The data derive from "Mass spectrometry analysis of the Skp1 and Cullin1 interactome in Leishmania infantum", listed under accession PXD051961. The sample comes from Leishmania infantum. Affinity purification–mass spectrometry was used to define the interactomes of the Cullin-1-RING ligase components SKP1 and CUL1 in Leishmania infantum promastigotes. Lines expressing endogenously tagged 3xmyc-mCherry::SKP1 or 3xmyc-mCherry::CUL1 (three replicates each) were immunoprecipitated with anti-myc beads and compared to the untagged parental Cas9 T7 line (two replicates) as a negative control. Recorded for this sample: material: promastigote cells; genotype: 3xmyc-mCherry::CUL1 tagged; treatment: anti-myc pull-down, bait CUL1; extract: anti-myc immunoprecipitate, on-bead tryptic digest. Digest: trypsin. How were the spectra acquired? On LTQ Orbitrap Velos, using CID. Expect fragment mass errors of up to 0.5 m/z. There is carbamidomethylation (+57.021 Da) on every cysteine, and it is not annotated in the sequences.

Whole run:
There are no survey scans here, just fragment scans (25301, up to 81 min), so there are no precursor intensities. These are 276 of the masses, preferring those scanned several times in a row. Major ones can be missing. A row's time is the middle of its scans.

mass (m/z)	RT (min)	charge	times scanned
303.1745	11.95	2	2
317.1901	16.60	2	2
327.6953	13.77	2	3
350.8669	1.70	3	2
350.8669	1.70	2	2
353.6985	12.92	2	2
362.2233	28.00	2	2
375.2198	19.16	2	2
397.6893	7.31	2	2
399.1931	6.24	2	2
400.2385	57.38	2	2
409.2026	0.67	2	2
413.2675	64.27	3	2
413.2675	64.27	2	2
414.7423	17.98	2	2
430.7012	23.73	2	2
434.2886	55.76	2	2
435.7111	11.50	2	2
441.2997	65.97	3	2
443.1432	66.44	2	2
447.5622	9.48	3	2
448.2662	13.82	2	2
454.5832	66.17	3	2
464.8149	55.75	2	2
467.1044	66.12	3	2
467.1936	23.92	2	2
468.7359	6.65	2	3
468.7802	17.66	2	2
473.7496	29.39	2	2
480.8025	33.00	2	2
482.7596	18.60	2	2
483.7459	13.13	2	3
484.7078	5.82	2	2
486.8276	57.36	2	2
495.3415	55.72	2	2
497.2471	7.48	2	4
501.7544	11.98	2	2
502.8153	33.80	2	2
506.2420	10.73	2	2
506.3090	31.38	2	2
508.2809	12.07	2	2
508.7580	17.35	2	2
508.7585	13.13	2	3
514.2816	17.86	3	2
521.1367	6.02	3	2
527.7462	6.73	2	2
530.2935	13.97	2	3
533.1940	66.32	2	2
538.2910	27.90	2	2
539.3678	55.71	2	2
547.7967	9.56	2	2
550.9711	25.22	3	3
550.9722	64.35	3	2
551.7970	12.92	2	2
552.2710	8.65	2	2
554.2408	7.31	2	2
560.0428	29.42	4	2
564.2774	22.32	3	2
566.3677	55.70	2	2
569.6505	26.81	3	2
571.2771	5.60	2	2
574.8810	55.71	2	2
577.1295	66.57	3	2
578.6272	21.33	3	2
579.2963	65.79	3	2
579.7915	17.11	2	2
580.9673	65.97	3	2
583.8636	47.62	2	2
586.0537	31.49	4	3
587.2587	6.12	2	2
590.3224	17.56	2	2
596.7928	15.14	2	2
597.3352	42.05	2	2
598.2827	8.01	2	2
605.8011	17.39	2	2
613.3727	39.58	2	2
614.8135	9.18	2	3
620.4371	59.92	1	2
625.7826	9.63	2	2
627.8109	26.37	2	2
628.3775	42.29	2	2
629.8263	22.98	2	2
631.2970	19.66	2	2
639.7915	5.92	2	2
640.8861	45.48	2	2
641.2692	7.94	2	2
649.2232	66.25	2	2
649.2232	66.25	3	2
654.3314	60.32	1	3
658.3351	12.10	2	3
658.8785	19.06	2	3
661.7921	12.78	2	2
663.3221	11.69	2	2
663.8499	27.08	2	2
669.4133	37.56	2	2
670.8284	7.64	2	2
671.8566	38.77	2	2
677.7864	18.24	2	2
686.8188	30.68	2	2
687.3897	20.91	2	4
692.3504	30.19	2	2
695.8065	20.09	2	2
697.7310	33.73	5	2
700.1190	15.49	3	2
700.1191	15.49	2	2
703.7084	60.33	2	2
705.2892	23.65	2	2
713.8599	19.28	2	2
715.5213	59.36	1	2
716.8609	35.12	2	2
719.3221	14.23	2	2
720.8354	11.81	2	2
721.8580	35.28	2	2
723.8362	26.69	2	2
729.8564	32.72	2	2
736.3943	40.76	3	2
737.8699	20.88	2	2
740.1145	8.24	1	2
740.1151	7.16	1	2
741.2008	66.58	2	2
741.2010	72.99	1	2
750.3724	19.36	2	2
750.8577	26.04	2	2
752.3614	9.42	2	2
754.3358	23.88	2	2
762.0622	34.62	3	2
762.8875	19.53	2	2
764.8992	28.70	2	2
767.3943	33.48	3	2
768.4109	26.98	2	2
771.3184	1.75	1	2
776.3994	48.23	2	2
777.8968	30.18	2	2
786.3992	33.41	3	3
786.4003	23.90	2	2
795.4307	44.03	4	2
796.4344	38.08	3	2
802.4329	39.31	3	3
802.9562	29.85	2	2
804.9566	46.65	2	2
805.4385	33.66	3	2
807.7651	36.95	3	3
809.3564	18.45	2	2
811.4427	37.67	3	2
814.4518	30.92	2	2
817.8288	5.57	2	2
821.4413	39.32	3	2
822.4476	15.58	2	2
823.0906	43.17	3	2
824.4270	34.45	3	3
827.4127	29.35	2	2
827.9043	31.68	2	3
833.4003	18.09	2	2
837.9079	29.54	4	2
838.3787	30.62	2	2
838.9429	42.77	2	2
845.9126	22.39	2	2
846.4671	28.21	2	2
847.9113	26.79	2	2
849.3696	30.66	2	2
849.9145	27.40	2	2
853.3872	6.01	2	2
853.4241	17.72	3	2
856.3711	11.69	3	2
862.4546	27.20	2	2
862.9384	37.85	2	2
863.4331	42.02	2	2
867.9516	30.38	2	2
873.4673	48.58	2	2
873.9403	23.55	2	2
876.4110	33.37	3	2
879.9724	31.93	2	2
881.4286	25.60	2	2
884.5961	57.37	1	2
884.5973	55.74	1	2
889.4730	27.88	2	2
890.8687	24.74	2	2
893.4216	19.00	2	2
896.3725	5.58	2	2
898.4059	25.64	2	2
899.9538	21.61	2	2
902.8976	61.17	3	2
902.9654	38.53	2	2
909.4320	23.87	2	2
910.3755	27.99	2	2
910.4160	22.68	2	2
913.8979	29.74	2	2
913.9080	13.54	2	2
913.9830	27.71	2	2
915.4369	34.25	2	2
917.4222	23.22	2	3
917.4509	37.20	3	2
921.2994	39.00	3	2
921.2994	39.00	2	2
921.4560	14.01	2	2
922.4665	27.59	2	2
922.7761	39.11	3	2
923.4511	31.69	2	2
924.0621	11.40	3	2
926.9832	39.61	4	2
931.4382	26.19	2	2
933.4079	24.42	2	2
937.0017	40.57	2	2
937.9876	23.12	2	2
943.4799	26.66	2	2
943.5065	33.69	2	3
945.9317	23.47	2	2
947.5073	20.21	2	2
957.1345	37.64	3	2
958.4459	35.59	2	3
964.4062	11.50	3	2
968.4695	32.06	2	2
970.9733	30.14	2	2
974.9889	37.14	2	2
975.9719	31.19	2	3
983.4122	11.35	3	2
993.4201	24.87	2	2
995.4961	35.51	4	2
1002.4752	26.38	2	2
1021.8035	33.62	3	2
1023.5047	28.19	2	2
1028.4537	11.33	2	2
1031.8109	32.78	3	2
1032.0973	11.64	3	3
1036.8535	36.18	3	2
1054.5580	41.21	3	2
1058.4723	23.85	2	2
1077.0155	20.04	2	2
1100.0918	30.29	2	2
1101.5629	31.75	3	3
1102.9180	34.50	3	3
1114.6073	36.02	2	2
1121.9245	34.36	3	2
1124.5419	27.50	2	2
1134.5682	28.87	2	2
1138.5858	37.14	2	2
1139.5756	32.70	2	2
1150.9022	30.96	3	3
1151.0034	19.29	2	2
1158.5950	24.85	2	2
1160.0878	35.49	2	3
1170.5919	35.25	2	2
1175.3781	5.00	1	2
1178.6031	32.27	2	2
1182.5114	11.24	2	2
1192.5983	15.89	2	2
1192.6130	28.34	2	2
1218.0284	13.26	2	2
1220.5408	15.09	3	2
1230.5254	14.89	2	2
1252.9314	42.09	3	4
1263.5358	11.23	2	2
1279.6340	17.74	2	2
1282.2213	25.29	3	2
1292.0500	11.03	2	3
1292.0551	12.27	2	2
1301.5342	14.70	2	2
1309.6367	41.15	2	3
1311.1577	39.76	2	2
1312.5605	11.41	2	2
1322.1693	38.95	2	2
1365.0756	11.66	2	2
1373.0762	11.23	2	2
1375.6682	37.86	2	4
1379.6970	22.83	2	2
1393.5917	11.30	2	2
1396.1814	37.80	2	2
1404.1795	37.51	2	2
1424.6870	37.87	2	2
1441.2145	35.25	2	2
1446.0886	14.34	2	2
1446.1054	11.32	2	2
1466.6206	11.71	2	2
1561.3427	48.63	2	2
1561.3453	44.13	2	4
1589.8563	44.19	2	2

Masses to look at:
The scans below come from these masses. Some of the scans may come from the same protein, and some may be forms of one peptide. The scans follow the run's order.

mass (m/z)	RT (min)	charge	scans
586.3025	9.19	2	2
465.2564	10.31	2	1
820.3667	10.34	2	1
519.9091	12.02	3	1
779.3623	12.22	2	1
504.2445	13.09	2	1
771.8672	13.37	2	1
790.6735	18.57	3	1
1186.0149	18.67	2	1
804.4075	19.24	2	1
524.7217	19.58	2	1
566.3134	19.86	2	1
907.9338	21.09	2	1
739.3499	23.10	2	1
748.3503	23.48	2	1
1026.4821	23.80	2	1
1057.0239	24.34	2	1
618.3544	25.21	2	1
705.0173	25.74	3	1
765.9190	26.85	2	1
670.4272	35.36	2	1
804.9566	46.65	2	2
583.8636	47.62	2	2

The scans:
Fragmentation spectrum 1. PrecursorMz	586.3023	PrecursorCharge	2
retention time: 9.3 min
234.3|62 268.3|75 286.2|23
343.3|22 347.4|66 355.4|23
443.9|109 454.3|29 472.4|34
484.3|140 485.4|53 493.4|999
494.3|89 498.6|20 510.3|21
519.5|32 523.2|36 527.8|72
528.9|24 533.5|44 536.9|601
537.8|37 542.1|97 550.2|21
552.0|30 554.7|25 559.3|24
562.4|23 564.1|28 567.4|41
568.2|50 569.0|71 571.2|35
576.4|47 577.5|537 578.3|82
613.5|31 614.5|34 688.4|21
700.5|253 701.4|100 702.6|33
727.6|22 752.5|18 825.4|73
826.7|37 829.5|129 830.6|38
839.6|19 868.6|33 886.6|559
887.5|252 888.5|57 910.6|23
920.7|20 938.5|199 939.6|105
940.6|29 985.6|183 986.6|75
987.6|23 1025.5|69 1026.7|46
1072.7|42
Assignments:
y2 234.3
y3 347.4
y4 484.3
y5 613.5
y6 700.5
y7 829.5
y8 886.6
y8++ 443.9
y9 985.6
y9++ 493.4
y10 1072.7
y10++ 536.9
b3 286.2
b4 343.3
b5 472.4
b6 559.3
b7 688.4
b8 825.4
b9 938.5
b10 1025.5
b3-H2O 268.3
b5-H2O 454.3
precursor-H2O++ 577.5
y4 iso1 485.4
y6 iso1 701.4
y7 iso1 830.6
y8 iso1 887.5
b9 iso1 939.6
y9 iso1 986.6
b10 iso1 1026.7
Shortlist: {"VSVGESEHISK": "almost certain"}
Protein: Cullin-like_protein-like_protein (LINF_240029100, A0A6L0XQK8)

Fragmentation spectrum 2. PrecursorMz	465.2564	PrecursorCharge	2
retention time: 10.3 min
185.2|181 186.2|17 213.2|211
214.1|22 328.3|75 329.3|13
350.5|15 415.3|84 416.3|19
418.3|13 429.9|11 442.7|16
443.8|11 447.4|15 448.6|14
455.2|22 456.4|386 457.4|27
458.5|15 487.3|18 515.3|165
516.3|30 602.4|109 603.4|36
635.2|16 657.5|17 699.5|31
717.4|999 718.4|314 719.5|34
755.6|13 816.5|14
Assignments:
y5 515.3
y6 602.4
y7 717.4
b2 213.2
b3 328.3
b4 415.3
y7-H2O 699.5
a2 185.2
precursor-H2O++ 456.4
b4 iso1 416.3
y5 iso1 516.3
y6 iso1 603.4
y7 iso1 718.4
Shortlist: {"LVDSPSGVR": "almost certain"}
Protein: Cullin-like_protein-like_protein (LINF_240029100, A0A6L0XQK8)

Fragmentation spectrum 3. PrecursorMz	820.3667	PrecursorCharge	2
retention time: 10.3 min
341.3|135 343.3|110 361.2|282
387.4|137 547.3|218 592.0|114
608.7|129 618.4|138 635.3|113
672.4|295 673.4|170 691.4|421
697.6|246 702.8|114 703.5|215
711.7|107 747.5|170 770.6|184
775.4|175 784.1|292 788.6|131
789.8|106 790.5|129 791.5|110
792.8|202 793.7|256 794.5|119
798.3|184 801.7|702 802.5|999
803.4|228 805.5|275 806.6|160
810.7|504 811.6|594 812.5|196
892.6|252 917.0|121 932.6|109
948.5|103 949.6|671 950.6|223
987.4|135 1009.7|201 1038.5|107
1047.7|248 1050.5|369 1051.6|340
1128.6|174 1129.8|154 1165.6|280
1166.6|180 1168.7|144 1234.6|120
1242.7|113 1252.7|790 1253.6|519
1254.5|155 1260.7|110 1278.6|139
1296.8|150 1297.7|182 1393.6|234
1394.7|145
Assignments:
y3 361.2
y5 547.3
y7 691.4
y8 805.5
y9 892.6
y10 949.6
y11 1050.5
y12 1165.6
y13 1252.7
b4 387.4
b8 747.5
b10 948.5
b14 1278.6
b15 1393.6
y13-H2O 1234.6
b7-H2O 672.4
b11-H2O 987.4
b14-H2O 1260.7
precursor-H2O++ 810.7
y8 iso1 806.6
y10 iso1 950.6
y12 iso1 1166.6
y13 iso1 1253.6
b15 iso1 1394.7
Shortlist: {"ESGISDTGSNGSSVDAR picked at isotope +1": "almost certain"}
Protein: Mitochondrial_RNA_binding_complex_1_subunit (LINF_330034300, A0A6L0XN28)

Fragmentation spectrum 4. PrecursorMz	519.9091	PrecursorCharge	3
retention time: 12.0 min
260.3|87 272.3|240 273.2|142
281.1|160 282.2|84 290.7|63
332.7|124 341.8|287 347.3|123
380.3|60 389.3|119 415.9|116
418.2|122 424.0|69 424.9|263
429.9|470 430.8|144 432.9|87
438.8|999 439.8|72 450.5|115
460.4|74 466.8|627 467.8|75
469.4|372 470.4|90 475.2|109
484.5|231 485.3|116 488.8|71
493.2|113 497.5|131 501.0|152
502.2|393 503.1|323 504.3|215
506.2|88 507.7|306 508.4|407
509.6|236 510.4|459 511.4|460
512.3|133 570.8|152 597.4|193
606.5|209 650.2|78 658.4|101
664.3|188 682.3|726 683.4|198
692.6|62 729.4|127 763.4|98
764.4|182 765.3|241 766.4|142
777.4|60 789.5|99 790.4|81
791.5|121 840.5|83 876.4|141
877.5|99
Assignments:
y3 347.3
y4 418.2
y6 682.3
y6++ 341.8
b6 777.4
b6++ 389.3
b7 876.4
b7++ 438.8
b9++ 570.8
b10++ 606.5
b12++ 692.6
b6-H2O++ 380.3
b7-H2O++ 429.9
b8-H2O++ 511.4
y6 iso1 683.4
b7 iso1 877.5
Shortlist: {"M[Oxidation]NHYNTVYTAATR": "highly likely"}
Protein: Cullin-like_protein-like_protein (LINF_240029100, A0A6L0XQK8)

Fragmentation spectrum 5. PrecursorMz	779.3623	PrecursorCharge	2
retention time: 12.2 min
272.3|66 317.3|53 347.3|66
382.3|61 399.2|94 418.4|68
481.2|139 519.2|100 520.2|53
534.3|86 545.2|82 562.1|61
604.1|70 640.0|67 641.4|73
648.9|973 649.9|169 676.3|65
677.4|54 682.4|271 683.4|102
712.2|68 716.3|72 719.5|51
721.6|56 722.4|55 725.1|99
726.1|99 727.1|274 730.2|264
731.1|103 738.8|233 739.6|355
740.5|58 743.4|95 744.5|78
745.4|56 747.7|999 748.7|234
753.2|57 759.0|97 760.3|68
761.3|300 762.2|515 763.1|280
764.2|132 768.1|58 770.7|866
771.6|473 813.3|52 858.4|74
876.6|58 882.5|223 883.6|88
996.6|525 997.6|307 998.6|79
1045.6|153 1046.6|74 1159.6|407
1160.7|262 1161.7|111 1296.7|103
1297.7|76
The same neutral mass as scan 4, in a different charge state and at about the same time. The peaks in common include scan 4's y3, y4 and y6.
Assignments:
y3 347.3
y4 418.4
y5 519.2
y6 682.4
y8 882.5
y9 996.6
y10 1159.6
y11 1296.7
y11++ 648.9
b3 399.2
b5 676.3
b4-NH3 545.2
b6-NH3 760.3
b7-H2O 858.4
a4 534.3
precursor-H2O++ 770.7
y6 iso1 683.4
y8 iso1 883.6
y9 iso1 997.6
y10 iso1 1160.7
y11 iso1 1297.7
Shortlist: {"M[Oxidation]NHYNTVYTAATR": "almost certain"}
Protein: Cullin-like_protein-like_protein (LINF_240029100, A0A6L0XQK8)

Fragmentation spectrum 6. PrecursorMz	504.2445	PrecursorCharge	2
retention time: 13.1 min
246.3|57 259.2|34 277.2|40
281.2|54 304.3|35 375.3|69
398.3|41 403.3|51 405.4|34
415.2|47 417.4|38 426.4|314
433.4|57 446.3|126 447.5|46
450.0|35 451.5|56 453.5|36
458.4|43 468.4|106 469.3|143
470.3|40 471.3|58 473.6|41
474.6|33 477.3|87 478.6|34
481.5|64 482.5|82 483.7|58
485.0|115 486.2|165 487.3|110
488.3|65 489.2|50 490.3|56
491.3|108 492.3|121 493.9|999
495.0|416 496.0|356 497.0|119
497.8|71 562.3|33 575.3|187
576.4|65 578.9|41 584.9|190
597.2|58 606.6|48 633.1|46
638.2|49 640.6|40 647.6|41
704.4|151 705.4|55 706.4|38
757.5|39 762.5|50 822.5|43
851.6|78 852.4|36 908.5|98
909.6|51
Assignments:
y2 246.3
y3 375.3
y4 446.3
y5 575.3
y6 704.4
y7 851.6
y7++ 426.4
y8 908.5
b3 304.3
b4 433.4
b5 562.3
b7 762.5
y4 iso1 447.5
y5 iso1 576.4
y6 iso1 705.4
y7 iso1 852.4
y8 iso1 909.6
Shortlist: {"VGFEEAEAR": "almost certain"}
Protein: Mitochondrial_RNA_binding_complex_1_subunit (LINF_330034300, A0A6L0XN28)

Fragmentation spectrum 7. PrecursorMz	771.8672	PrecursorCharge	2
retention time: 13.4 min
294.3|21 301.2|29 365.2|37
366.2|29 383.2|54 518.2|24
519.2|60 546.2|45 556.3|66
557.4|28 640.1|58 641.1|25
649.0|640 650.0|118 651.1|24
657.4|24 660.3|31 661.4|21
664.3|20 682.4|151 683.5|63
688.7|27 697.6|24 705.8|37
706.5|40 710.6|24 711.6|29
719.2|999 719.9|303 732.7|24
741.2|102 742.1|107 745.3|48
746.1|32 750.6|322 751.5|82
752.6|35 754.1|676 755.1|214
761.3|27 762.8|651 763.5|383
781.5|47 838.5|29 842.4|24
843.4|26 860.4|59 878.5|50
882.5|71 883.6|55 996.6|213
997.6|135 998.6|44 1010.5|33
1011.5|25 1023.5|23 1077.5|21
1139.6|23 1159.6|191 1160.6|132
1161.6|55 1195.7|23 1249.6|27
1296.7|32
Assignments:
y5 519.2
y6 682.4
y7 781.5
y8 882.5
y9 996.6
y10 1159.6
y11 1296.7
y11++ 649.0
b3 383.2
b4 546.2
b5 660.3
b6 761.3
b7 860.4
b8 1023.5
b10 1195.7
y6-H2O 664.3
b3-H2O 365.2
b7-H2O 842.4
b7-NH3 843.4
b11-NH3 1249.6
a4 518.2
precursor-H2O++ 762.8
y6 iso1 683.5
y9 iso1 997.6
y10 iso1 1160.6
Shortlist: {"MNHYNTVYTAATR picked at isotope +1": "almost certain"}
Protein: Cullin-like_protein-like_protein (LINF_240029100, A0A6L0XQK8)

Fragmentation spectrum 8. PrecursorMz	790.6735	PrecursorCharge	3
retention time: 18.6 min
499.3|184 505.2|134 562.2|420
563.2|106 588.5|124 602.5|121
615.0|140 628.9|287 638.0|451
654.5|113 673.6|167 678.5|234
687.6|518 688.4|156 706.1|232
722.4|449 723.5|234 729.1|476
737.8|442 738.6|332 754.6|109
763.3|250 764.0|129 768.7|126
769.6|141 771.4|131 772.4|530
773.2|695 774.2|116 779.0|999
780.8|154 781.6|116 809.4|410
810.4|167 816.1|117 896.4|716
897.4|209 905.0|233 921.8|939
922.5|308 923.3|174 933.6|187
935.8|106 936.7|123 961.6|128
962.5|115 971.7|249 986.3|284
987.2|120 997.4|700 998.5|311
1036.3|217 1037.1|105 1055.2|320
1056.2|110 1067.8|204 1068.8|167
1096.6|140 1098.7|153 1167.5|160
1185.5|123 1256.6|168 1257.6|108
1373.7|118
Assignments:
y5 505.2
y6 562.2
y7 722.4
y8 809.4
y9 896.4
y10 997.4
y10++ 499.3
y11 1096.6
y12 1167.5
y18++ 935.8
y19++ 971.7
y20++ 1036.3
b11++ 602.5
b12++ 638.0
b13 1373.7
b13++ 687.6
b14++ 737.8
b17++ 905.0
b18++ 933.6
b21++ 1055.2
b22++ 1098.7
b11-H2O 1185.5
b12-H2O 1256.6
b12-H2O++ 628.9
b13-H2O++ 678.5
b15-H2O++ 772.4
b16-H2O++ 816.1
y21+++ or b14-H2O++ 729.1
y6 iso1 563.2
y7 iso1 723.5
y8 iso1 810.4
y9 iso1 897.4
y10 iso1 998.5
b12-H2O iso1 1257.6
Shortlist: {"EGLEACYSHGVAVTSSCGGGESR": "almost certain"}
Protein: Cullin-like_protein-like_protein (LINF_240029100, A0A6L0XQK8)

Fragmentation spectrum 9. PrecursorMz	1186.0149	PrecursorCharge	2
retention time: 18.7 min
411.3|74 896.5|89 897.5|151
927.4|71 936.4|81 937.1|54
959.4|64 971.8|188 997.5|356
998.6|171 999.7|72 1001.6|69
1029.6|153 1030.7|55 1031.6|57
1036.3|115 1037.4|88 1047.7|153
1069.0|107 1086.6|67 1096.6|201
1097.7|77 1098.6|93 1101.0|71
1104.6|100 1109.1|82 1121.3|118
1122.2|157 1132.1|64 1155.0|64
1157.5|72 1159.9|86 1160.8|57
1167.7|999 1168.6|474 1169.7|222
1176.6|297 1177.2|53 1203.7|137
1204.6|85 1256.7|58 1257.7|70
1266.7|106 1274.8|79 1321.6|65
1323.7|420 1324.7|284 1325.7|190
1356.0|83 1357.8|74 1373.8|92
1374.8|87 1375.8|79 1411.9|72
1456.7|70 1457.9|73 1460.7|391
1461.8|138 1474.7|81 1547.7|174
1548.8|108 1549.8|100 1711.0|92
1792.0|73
Assignments:
y9 896.5
y10 997.5
y11 1096.6
y12 1167.7
y13 1266.7
y14 1323.7
y15 1460.7
y16 1547.7
y17 1711.0
y19++ 971.8
y20++ 1036.3
y22++ 1121.3
b9 1047.7
b10 1104.6
b11 1203.7
b12 1274.8
b13 1373.8
b14 1474.7
b22++ 1098.6
b4-H2O 411.3
b9-H2O 1029.6
b10-H2O 1086.6
b12-H2O 1256.7
b12-NH3 1257.7
b14-H2O 1456.7
precursor-H2O++ 1176.6
y10 iso1 998.6
b9-H2O iso1 1030.7
y11 iso1 1097.7
y12 iso1 1168.6
b11 iso1 1204.6
y14 iso1 1324.7
b13 iso1 1374.8
y15 iso1 1461.8
y16 iso1 1548.8
Shortlist: {"EGLEACYSHGVAVTSSCGGGESR picked at isotope +1": "almost certain"}
Protein: Cullin-like_protein-like_protein (LINF_240029100, A0A6L0XQK8)

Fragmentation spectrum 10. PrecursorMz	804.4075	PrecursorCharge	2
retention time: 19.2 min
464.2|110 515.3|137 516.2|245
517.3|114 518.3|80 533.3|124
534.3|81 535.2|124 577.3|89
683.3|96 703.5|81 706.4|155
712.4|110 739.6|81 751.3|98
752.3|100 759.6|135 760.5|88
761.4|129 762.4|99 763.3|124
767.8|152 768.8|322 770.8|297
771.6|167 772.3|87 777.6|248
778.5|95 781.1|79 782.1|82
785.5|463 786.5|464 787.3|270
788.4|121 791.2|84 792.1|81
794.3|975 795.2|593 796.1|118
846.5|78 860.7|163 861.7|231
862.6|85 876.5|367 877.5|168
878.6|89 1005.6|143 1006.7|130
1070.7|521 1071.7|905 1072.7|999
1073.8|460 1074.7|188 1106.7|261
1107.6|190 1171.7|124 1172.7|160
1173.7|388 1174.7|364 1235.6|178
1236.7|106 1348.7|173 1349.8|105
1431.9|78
Assignments:
y3 464.2
y4 577.3
y5 706.4
y7 876.5
y8 1005.6
y9 1106.7
y10 1235.6
y11 1348.7
y12++ 739.6
b12 1431.9
b6-H2O 712.4
precursor-H2O++ 794.3
y7 iso1 877.5
y9 iso1 1107.6
y10 iso1 1236.7
y11 iso1 1349.8
Shortlist: {"KEIETEGLELCER picked at isotope +2": "highly likely"}
Protein: Cullin-like_protein-like_protein (LINF_240029100, A0A6L0XQK8)

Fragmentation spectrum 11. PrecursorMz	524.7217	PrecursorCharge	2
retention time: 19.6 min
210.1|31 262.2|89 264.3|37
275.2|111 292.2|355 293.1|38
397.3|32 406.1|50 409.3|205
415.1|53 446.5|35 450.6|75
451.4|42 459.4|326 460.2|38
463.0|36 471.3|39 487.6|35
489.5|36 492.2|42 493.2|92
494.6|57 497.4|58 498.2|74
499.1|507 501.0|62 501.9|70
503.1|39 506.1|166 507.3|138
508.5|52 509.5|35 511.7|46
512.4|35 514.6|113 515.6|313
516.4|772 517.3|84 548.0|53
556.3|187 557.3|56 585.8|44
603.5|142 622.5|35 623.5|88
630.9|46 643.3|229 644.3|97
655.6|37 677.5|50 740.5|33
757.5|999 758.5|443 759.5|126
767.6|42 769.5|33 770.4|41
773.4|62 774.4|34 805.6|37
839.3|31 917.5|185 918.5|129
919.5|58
Assignments:
y2 262.2
y3 409.3
y4 556.3
y5 643.3
y6 757.5
y7 917.5
y7++ 459.4
b2 292.2
b3 406.1
b4 493.2
y6-NH3 740.5
b2-NH3 275.2
b6-NH3 770.4
precursor-H2O++ 515.6
y4 iso1 557.3
y5 iso1 644.3
y6 iso1 758.5
y7 iso1 918.5
Shortlist: {"MCNSFFSR": "almost certain"}
Protein: Cullin-like_protein-like_protein (LINF_240029100, A0A6L0XQK8)

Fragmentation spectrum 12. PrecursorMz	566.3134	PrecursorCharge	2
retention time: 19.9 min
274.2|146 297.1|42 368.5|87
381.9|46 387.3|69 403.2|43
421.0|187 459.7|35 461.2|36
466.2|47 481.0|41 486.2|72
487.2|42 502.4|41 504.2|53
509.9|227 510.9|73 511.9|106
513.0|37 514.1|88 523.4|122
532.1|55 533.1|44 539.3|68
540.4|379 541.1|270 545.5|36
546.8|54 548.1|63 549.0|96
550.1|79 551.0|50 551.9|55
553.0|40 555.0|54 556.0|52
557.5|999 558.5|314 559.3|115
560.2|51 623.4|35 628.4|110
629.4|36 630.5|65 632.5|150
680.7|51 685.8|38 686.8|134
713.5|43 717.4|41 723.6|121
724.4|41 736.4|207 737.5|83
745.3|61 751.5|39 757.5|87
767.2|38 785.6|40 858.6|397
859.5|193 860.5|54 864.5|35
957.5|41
Assignments:
y3 387.3
y6 628.4
y7 757.5
y8 858.6
y9++ 509.9
b4 504.2
b7 745.3
b9 957.5
y5-NH3 540.4
y8-H2O++ 421.0
b4-H2O 486.2
a7 717.4
b2 or y2 274.2
y6 iso1 629.4
y8 iso1 859.5
Shortlist: {"ICTEAAVLVR": "almost certain"}
Protein: Histone H2B (LINF_170019500, A0A6L0X3B0)

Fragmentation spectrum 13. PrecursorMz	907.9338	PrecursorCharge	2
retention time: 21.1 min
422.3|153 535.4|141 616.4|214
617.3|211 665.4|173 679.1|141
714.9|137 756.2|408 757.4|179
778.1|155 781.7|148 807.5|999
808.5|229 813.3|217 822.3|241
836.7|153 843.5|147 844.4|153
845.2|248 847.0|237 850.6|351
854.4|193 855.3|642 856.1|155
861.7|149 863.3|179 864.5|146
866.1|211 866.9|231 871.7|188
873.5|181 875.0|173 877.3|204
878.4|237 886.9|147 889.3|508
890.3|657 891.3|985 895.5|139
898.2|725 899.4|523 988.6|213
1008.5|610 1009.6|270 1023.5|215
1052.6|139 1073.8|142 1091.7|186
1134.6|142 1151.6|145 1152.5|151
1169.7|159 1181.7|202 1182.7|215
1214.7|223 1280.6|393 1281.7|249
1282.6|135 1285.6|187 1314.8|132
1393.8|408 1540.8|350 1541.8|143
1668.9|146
Assignments:
y3 422.3
y4 535.4
y8 1008.5
b7 807.5
b9 1023.5
b10 1151.6
b11 1280.6
b12 1393.8
b13 1540.8
b14 1668.9
b10-NH3 1134.6
b7 iso1 808.5
y8 iso1 1009.6
b11 iso1 1281.7
b13 iso1 1541.8
Shortlist: {"YRDLSGDSEQELFQK": "almost certain"}
Protein: Cullin-like_protein-like_protein (LINF_240029100, A0A6L0XQK8)

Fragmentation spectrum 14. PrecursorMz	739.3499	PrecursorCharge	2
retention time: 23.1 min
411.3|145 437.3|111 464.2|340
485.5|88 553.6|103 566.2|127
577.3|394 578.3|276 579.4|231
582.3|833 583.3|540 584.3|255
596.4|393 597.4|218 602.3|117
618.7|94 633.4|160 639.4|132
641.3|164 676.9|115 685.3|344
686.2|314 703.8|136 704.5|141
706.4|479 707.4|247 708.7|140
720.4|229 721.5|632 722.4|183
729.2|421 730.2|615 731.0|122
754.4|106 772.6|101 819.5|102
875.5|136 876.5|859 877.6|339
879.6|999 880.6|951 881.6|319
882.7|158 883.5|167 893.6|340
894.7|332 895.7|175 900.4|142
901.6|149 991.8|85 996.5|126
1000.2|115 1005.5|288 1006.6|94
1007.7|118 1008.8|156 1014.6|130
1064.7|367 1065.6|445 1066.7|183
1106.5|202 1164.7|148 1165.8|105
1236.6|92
Assignments:
y3 464.2
y4 577.3
y5 706.4
y6 819.5
y7 876.5
y8 1005.5
y9 1106.5
b5 602.3
b8 901.6
b9 1014.6
b6-H2O 641.3
b7-H2O 754.4
b8-H2O 883.5
b9-H2O 996.5
precursor-H2O++ 730.2
y5 iso1 707.4
y7 iso1 877.6
y8 iso1 1006.6
Shortlist: {"EIETEGLELCER": "almost certain"}
Protein: Cullin-like_protein-like_protein (LINF_240029100, A0A6L0XQK8)

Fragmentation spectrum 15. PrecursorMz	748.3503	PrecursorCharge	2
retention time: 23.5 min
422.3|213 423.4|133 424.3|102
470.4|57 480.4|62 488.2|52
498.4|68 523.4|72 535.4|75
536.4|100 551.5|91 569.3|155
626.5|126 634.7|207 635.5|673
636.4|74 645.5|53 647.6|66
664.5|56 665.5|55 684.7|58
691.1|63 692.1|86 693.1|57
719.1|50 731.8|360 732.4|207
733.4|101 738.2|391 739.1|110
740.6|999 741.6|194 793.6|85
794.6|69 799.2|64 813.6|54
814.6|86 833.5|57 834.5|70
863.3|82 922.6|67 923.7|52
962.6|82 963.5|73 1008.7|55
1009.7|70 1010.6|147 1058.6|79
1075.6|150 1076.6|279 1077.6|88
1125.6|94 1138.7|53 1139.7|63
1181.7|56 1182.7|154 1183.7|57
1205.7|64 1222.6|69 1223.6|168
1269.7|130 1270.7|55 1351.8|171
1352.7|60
Compared with scan 13, the neutral mass is about 319.17 Da lighter. Recurring here: that scan's y3, y4 and y8. Moved by the same mass: that scan's b7 to 488.2 (b5 here).
Assignments:
y3 422.3
y4 535.4
y5 664.5
y8 1008.7
y11++ 634.7
b5 488.2
Shortlist: {"DLSGDSEQELFQK": "highly likely"}
Protein: Cullin-like_protein-like_protein (LINF_240029100, A0A6L0XQK8)

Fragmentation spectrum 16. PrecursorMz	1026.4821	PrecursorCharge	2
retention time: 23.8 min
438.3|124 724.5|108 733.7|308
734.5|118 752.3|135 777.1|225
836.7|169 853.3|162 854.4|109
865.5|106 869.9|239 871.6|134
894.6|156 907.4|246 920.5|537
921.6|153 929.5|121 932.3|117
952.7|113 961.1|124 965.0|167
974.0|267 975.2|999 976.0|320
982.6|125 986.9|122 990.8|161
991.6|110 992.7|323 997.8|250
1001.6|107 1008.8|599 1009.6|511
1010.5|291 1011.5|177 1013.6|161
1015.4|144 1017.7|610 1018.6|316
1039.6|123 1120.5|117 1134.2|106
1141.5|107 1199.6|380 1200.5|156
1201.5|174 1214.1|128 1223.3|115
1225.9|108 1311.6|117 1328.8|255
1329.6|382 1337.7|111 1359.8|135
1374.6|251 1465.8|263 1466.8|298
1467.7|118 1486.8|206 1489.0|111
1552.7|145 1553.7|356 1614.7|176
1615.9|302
Assignments:
y4 438.3
y8 865.5
y9 952.7
y10 1039.6
y11 1199.6
y12 1328.8
y13 1465.8
y13++ 733.7
y14 1552.7
y14++ 777.1
y15++ 869.9
y16++ 920.5
b6 724.5
b7 853.3
b8 1013.6
b13 1486.8
b14 1614.7
y12-NH3 1311.6
precursor-H2O++ 1017.7
b7 iso1 854.4
y11 iso1 1200.5
y13 iso1 1466.8
Shortlist: {"VLTWSHECSSGELQGSFK": "almost certain"}
Protein: Cullin-like_protein-like_protein (LINF_240029100, A0A6L0XQK8)

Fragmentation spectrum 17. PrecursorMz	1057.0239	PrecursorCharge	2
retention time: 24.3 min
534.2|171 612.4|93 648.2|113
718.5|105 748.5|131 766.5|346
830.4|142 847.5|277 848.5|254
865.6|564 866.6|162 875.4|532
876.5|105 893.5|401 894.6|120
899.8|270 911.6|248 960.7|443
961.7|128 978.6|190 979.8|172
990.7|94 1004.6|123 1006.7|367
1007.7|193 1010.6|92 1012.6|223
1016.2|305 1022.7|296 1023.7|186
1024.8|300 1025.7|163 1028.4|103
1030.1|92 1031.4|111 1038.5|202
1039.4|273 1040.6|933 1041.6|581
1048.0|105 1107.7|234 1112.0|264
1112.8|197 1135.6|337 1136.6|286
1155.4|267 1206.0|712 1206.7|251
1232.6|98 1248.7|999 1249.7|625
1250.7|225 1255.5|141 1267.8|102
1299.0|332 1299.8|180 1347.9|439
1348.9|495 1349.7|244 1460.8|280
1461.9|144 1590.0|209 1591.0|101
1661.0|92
Assignments:
y6 718.5
y8 1006.7
y9 1135.6
y10 1248.7
y11 1347.9
y12 1460.8
y13 1590.0
y14 1661.0
y15++ 899.8
b7 766.5
b8 865.6
b9 978.6
b10 1107.7
b11 1267.8
b7-H2O 748.5
b8-H2O 847.5
precursor-H2O++ 1048.0
b8 iso1 866.6
y8 iso1 1007.7
y9 iso1 1136.6
y10 iso1 1249.7
y12 iso1 1461.9
y13 iso1 1591.0
Shortlist: {"SLDHAELVLECQQQLSSR": "almost certain"}
Protein: Cullin-like_protein-like_protein (LINF_240029100, A0A6L0XQK8)

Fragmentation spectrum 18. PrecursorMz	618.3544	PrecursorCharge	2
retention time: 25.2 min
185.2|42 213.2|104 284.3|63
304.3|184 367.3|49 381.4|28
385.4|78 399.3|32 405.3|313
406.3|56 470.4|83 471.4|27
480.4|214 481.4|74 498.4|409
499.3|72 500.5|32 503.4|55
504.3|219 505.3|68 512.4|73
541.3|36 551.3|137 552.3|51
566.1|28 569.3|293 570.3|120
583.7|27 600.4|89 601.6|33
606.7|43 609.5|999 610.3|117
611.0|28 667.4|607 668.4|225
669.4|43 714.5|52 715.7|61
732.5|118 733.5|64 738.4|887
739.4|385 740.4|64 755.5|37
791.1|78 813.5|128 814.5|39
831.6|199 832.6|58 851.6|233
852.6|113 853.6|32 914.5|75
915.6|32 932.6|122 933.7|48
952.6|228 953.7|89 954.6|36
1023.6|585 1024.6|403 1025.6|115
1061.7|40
Assignments:
y2 304.3
y3 405.3
y4 504.3
y5 667.4
y6 738.4
y7 851.6
y8 952.6
y9 1023.6
y9++ 512.4
b2 213.2
b3 284.3
b4 385.4
b5 498.4
b6 569.3
b7 732.5
b8 831.6
b9 932.6
b10 1061.7
b4-H2O 367.3
b5-H2O 480.4
b7-H2O 714.5
b8-H2O 813.5
b9-H2O 914.5
a2 185.2
a5 470.4
precursor-H2O++ 609.5
y3 iso1 406.3
b5-H2O iso1 481.4
b5 iso1 499.3
y4 iso1 505.3
b6 iso1 570.3
y5 iso1 668.4
b7 iso1 733.5
y6 iso1 739.4
b8-H2O iso1 814.5
b8 iso1 832.6
y7 iso1 852.6
b9-H2O iso1 915.6
b9 iso1 933.7
y8 iso1 953.7
y9 iso1 1024.6
Shortlist: {"IVATLAYVTER": "almost certain"}
Protein: Cullin-like_protein-like_protein (LINF_240029100, A0A6L0XQK8)

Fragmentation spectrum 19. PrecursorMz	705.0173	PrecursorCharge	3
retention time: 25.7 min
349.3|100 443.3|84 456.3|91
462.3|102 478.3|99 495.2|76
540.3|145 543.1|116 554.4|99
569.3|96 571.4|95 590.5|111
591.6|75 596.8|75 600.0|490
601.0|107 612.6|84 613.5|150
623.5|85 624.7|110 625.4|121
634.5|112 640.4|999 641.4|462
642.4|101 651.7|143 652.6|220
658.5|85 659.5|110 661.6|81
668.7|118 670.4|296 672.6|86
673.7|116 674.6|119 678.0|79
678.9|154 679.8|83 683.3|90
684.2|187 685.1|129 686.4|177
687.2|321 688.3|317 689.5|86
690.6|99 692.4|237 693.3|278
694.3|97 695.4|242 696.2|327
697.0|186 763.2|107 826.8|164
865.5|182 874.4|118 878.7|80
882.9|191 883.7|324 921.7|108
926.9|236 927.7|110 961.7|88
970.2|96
Assignments:
y3 349.3
y4 462.3
y5 590.5
y10++ 624.7
y11++ 674.6
y15+++ 600.0
b8 865.5
b10++ 554.4
b11++ 634.5
b15++ 882.9
b17++ 970.2
Shortlist: {"SLDHAELVLECQQQLSSR": "highly likely"}
Protein: Cullin-like_protein-like_protein (LINF_240029100, A0A6L0XQK8)

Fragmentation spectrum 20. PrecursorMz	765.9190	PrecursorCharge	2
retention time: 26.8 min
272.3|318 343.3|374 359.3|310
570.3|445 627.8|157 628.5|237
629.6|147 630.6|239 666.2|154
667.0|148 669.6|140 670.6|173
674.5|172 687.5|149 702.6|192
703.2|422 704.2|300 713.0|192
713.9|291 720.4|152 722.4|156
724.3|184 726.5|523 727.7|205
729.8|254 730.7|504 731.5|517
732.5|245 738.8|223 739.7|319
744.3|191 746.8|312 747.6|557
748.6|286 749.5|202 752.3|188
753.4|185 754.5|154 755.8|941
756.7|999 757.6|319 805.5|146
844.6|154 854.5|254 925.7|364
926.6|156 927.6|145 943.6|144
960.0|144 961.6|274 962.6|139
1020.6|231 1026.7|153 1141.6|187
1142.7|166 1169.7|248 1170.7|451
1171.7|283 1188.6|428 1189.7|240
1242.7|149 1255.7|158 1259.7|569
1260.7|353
Assignments:
y2 272.3
y3 343.3
y5 570.3
y6 669.6
y7 726.5
y8 854.5
y9 925.7
y10 1026.7
y11 1141.6
b7 805.5
b9 961.6
b11 1188.6
b12 1259.7
b9-H2O 943.6
b11-H2O 1170.7
b12-NH3 1242.7
precursor-H2O++ 756.7
y7 iso1 727.7
y9 iso1 926.6
b9 iso1 962.6
y11 iso1 1142.7
b11 iso1 1189.7
b12 iso1 1260.7
Shortlist: {"YILDTAQGVNLAPR": "almost certain"}
Protein: Mitochondrial_RNA_binding_complex_1_subunit (LINF_330034300, A0A6L0XN28)

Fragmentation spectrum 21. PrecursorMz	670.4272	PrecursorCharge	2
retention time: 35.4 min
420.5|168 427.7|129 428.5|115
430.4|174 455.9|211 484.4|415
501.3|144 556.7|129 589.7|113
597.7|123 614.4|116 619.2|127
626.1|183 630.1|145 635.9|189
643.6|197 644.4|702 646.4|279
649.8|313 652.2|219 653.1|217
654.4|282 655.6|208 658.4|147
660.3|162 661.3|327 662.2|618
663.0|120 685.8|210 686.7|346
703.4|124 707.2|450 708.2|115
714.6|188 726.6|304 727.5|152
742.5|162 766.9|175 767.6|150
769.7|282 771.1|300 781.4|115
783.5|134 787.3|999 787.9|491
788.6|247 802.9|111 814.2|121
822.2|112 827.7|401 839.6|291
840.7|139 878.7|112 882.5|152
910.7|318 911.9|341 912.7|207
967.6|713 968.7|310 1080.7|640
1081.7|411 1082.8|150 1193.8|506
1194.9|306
Assignments:
y4 430.4
y5 501.3
y6 614.4
y7 727.5
y9 911.9
y10 968.7
b7 726.6
b8 839.6
b9 910.7
b10 967.6
b11 1080.7
b12 1193.8
b10++ or y5-NH3 484.4
precursor-H2O++ 661.3
b8 iso1 840.7
y9 iso1 912.7
b11 iso1 1081.7
b12 iso1 1194.9
Shortlist: {"RQSGIALLAGLIK": "almost certain"}
Protein: Cullin-like_protein-like_protein (LINF_240029100, A0A6L0XQK8)

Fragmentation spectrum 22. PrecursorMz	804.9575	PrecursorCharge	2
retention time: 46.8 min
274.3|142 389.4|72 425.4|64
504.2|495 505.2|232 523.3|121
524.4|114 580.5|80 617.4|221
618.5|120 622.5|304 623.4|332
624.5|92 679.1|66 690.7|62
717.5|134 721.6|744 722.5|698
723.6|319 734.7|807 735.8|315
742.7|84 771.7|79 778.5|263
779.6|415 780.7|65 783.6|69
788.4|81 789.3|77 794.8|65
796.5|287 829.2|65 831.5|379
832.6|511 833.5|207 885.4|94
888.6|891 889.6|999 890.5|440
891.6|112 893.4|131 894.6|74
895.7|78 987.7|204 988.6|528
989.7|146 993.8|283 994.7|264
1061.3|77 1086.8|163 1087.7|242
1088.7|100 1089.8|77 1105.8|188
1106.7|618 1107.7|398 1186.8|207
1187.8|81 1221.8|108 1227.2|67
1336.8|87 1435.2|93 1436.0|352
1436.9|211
Assignments:
y2 274.3
y3 389.4
y4 504.2
y5 617.4
y7 831.5
y8 888.6
y9 987.7
y10 1086.8
b6 523.3
b7 622.5
b8 721.6
b9 778.5
b12 1105.8
b12-H2O 1087.7
b12-H2O iso1 1088.7
Shortlist: {"AAPIAVVVGDVLDDVR": "highly likely"}
Protein: 60S_ribosomal_protein_L18_-_putative (LINF_130010500, A0A6L0XU90)

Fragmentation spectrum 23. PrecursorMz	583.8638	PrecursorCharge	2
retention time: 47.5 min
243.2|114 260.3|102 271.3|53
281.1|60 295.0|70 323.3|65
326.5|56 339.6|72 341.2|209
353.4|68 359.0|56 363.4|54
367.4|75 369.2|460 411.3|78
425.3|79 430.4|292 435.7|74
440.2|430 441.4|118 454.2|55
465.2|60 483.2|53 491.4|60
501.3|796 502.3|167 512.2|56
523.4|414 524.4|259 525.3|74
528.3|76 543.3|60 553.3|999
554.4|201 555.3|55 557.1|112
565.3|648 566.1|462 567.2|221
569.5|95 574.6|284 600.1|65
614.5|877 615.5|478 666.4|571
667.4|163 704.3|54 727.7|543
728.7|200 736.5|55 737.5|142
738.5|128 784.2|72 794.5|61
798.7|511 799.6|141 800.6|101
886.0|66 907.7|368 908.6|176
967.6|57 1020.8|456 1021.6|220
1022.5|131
Compared with scan 21, the neutral mass is about 173.13 Da lighter. The peaks in common include scan 21's y4, y5, y6 and y7. Shifted by that mass: scan 21's b7 to 553.3 (b6 here), b8 to 666.4 (b7 here), b9 to 737.5 (b8 here), b10 to 794.5 (b9 here), b11 to 907.7 (b10 here).
Assignments:
y2 260.3
y4 430.4
y5 501.3
y6 614.5
y7 727.7
y8 798.7
b4 369.2
b5 440.2
b6 553.3
b7 666.4
b8 737.5
b9 794.5
b10 907.7
b11 1020.8
y2-NH3 243.2
a4 341.2
b5 iso1 441.4
y5 iso1 502.3
b6 iso1 554.4
b7 iso1 667.4
y7 iso1 728.7
y8 iso1 799.6
b10 iso1 908.6
b11 iso1 1021.6
Shortlist: {"[Gln->pyro-Glu]-QSGIALLAGLIK": "almost certain"}
Protein: Cullin-like_protein-like_protein (LINF_240029100, A0A6L0XQK8)

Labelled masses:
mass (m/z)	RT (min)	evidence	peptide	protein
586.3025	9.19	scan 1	VSVGESEHISK	Cullin-like_protein-like_protein (A0A6L0XQK8)
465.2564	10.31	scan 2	LVDSPSGVR	Cullin-like_protein-like_protein (A0A6L0XQK8)
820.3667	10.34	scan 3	ESGISDTGSNGSSVDAR picked at isotope +1	Mitochondrial_RNA_binding_complex_1_subunit (A0A6L0XN28)
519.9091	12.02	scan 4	M[Oxidation]NHYNTVYTAATR	Cullin-like_protein-like_protein (A0A6L0XQK8)
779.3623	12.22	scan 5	M[Oxidation]NHYNTVYTAATR	Cullin-like_protein-like_protein (A0A6L0XQK8)
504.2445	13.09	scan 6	VGFEEAEAR	Mitochondrial_RNA_binding_complex_1_subunit (A0A6L0XN28)
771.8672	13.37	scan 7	MNHYNTVYTAATR picked at isotope +1	Cullin-like_protein-like_protein (A0A6L0XQK8)
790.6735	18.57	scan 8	EGLEACYSHGVAVTSSCGGGESR	Cullin-like_protein-like_protein (A0A6L0XQK8)
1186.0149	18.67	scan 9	EGLEACYSHGVAVTSSCGGGESR picked at isotope +1	Cullin-like_protein-like_protein (A0A6L0XQK8)
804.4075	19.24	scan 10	KEIETEGLELCER picked at isotope +2	Cullin-like_protein-like_protein (A0A6L0XQK8)
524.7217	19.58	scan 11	MCNSFFSR	Cullin-like_protein-like_protein (A0A6L0XQK8)
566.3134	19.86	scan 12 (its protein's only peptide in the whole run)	ICTEAAVLVR	Histone H2B (A0A6L0X3B0) (rests on one peptide)
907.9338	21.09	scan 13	YRDLSGDSEQELFQK	Cullin-like_protein-like_protein (A0A6L0XQK8)
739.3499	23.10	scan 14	EIETEGLELCER	Cullin-like_protein-like_protein (A0A6L0XQK8)
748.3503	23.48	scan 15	DLSGDSEQELFQK	Cullin-like_protein-like_protein (A0A6L0XQK8)
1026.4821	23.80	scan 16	VLTWSHECSSGELQGSFK	Cullin-like_protein-like_protein (A0A6L0XQK8)
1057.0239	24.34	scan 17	SLDHAELVLECQQQLSSR	Cullin-like_protein-like_protein (A0A6L0XQK8)
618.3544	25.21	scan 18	IVATLAYVTER	Cullin-like_protein-like_protein (A0A6L0XQK8)
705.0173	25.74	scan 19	SLDHAELVLECQQQLSSR	Cullin-like_protein-like_protein (A0A6L0XQK8)
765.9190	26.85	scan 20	YILDTAQGVNLAPR	Mitochondrial_RNA_binding_complex_1_subunit (A0A6L0XN28)
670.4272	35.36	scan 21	RQSGIALLAGLIK	Cullin-like_protein-like_protein (A0A6L0XQK8)
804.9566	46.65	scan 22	AAPIAVVVGDVLDDVR	60S_ribosomal_protein_L18_-_putative (A0A6L0XU90)
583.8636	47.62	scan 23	[Gln->pyro-Glu]-QSGIALLAGLIK	Cullin-like_protein-like_protein (A0A6L0XQK8)

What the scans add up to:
- Scans 1, 2, 4, 5, 7, 8, 9, 10, 11, 13, 14, 15, 16, 17, 18, 19, 21 and 23: 14 peptides of Cullin-like_protein-like_protein (LINF_240029100, A0A6L0XQK8). These scans cover residues 37-49, 81-95, 270-278, 291-324, 368-390, 420-430, 551-568, 659-669 and 692-709 of its 744 residues.
- Scans 3, 6 and 20: 3 peptides of Mitochondrial_RNA_binding_complex_1_subunit (LINF_330034300, A0A6L0XN28). These scans cover residues 167-197 and 509-517 of its 677 residues.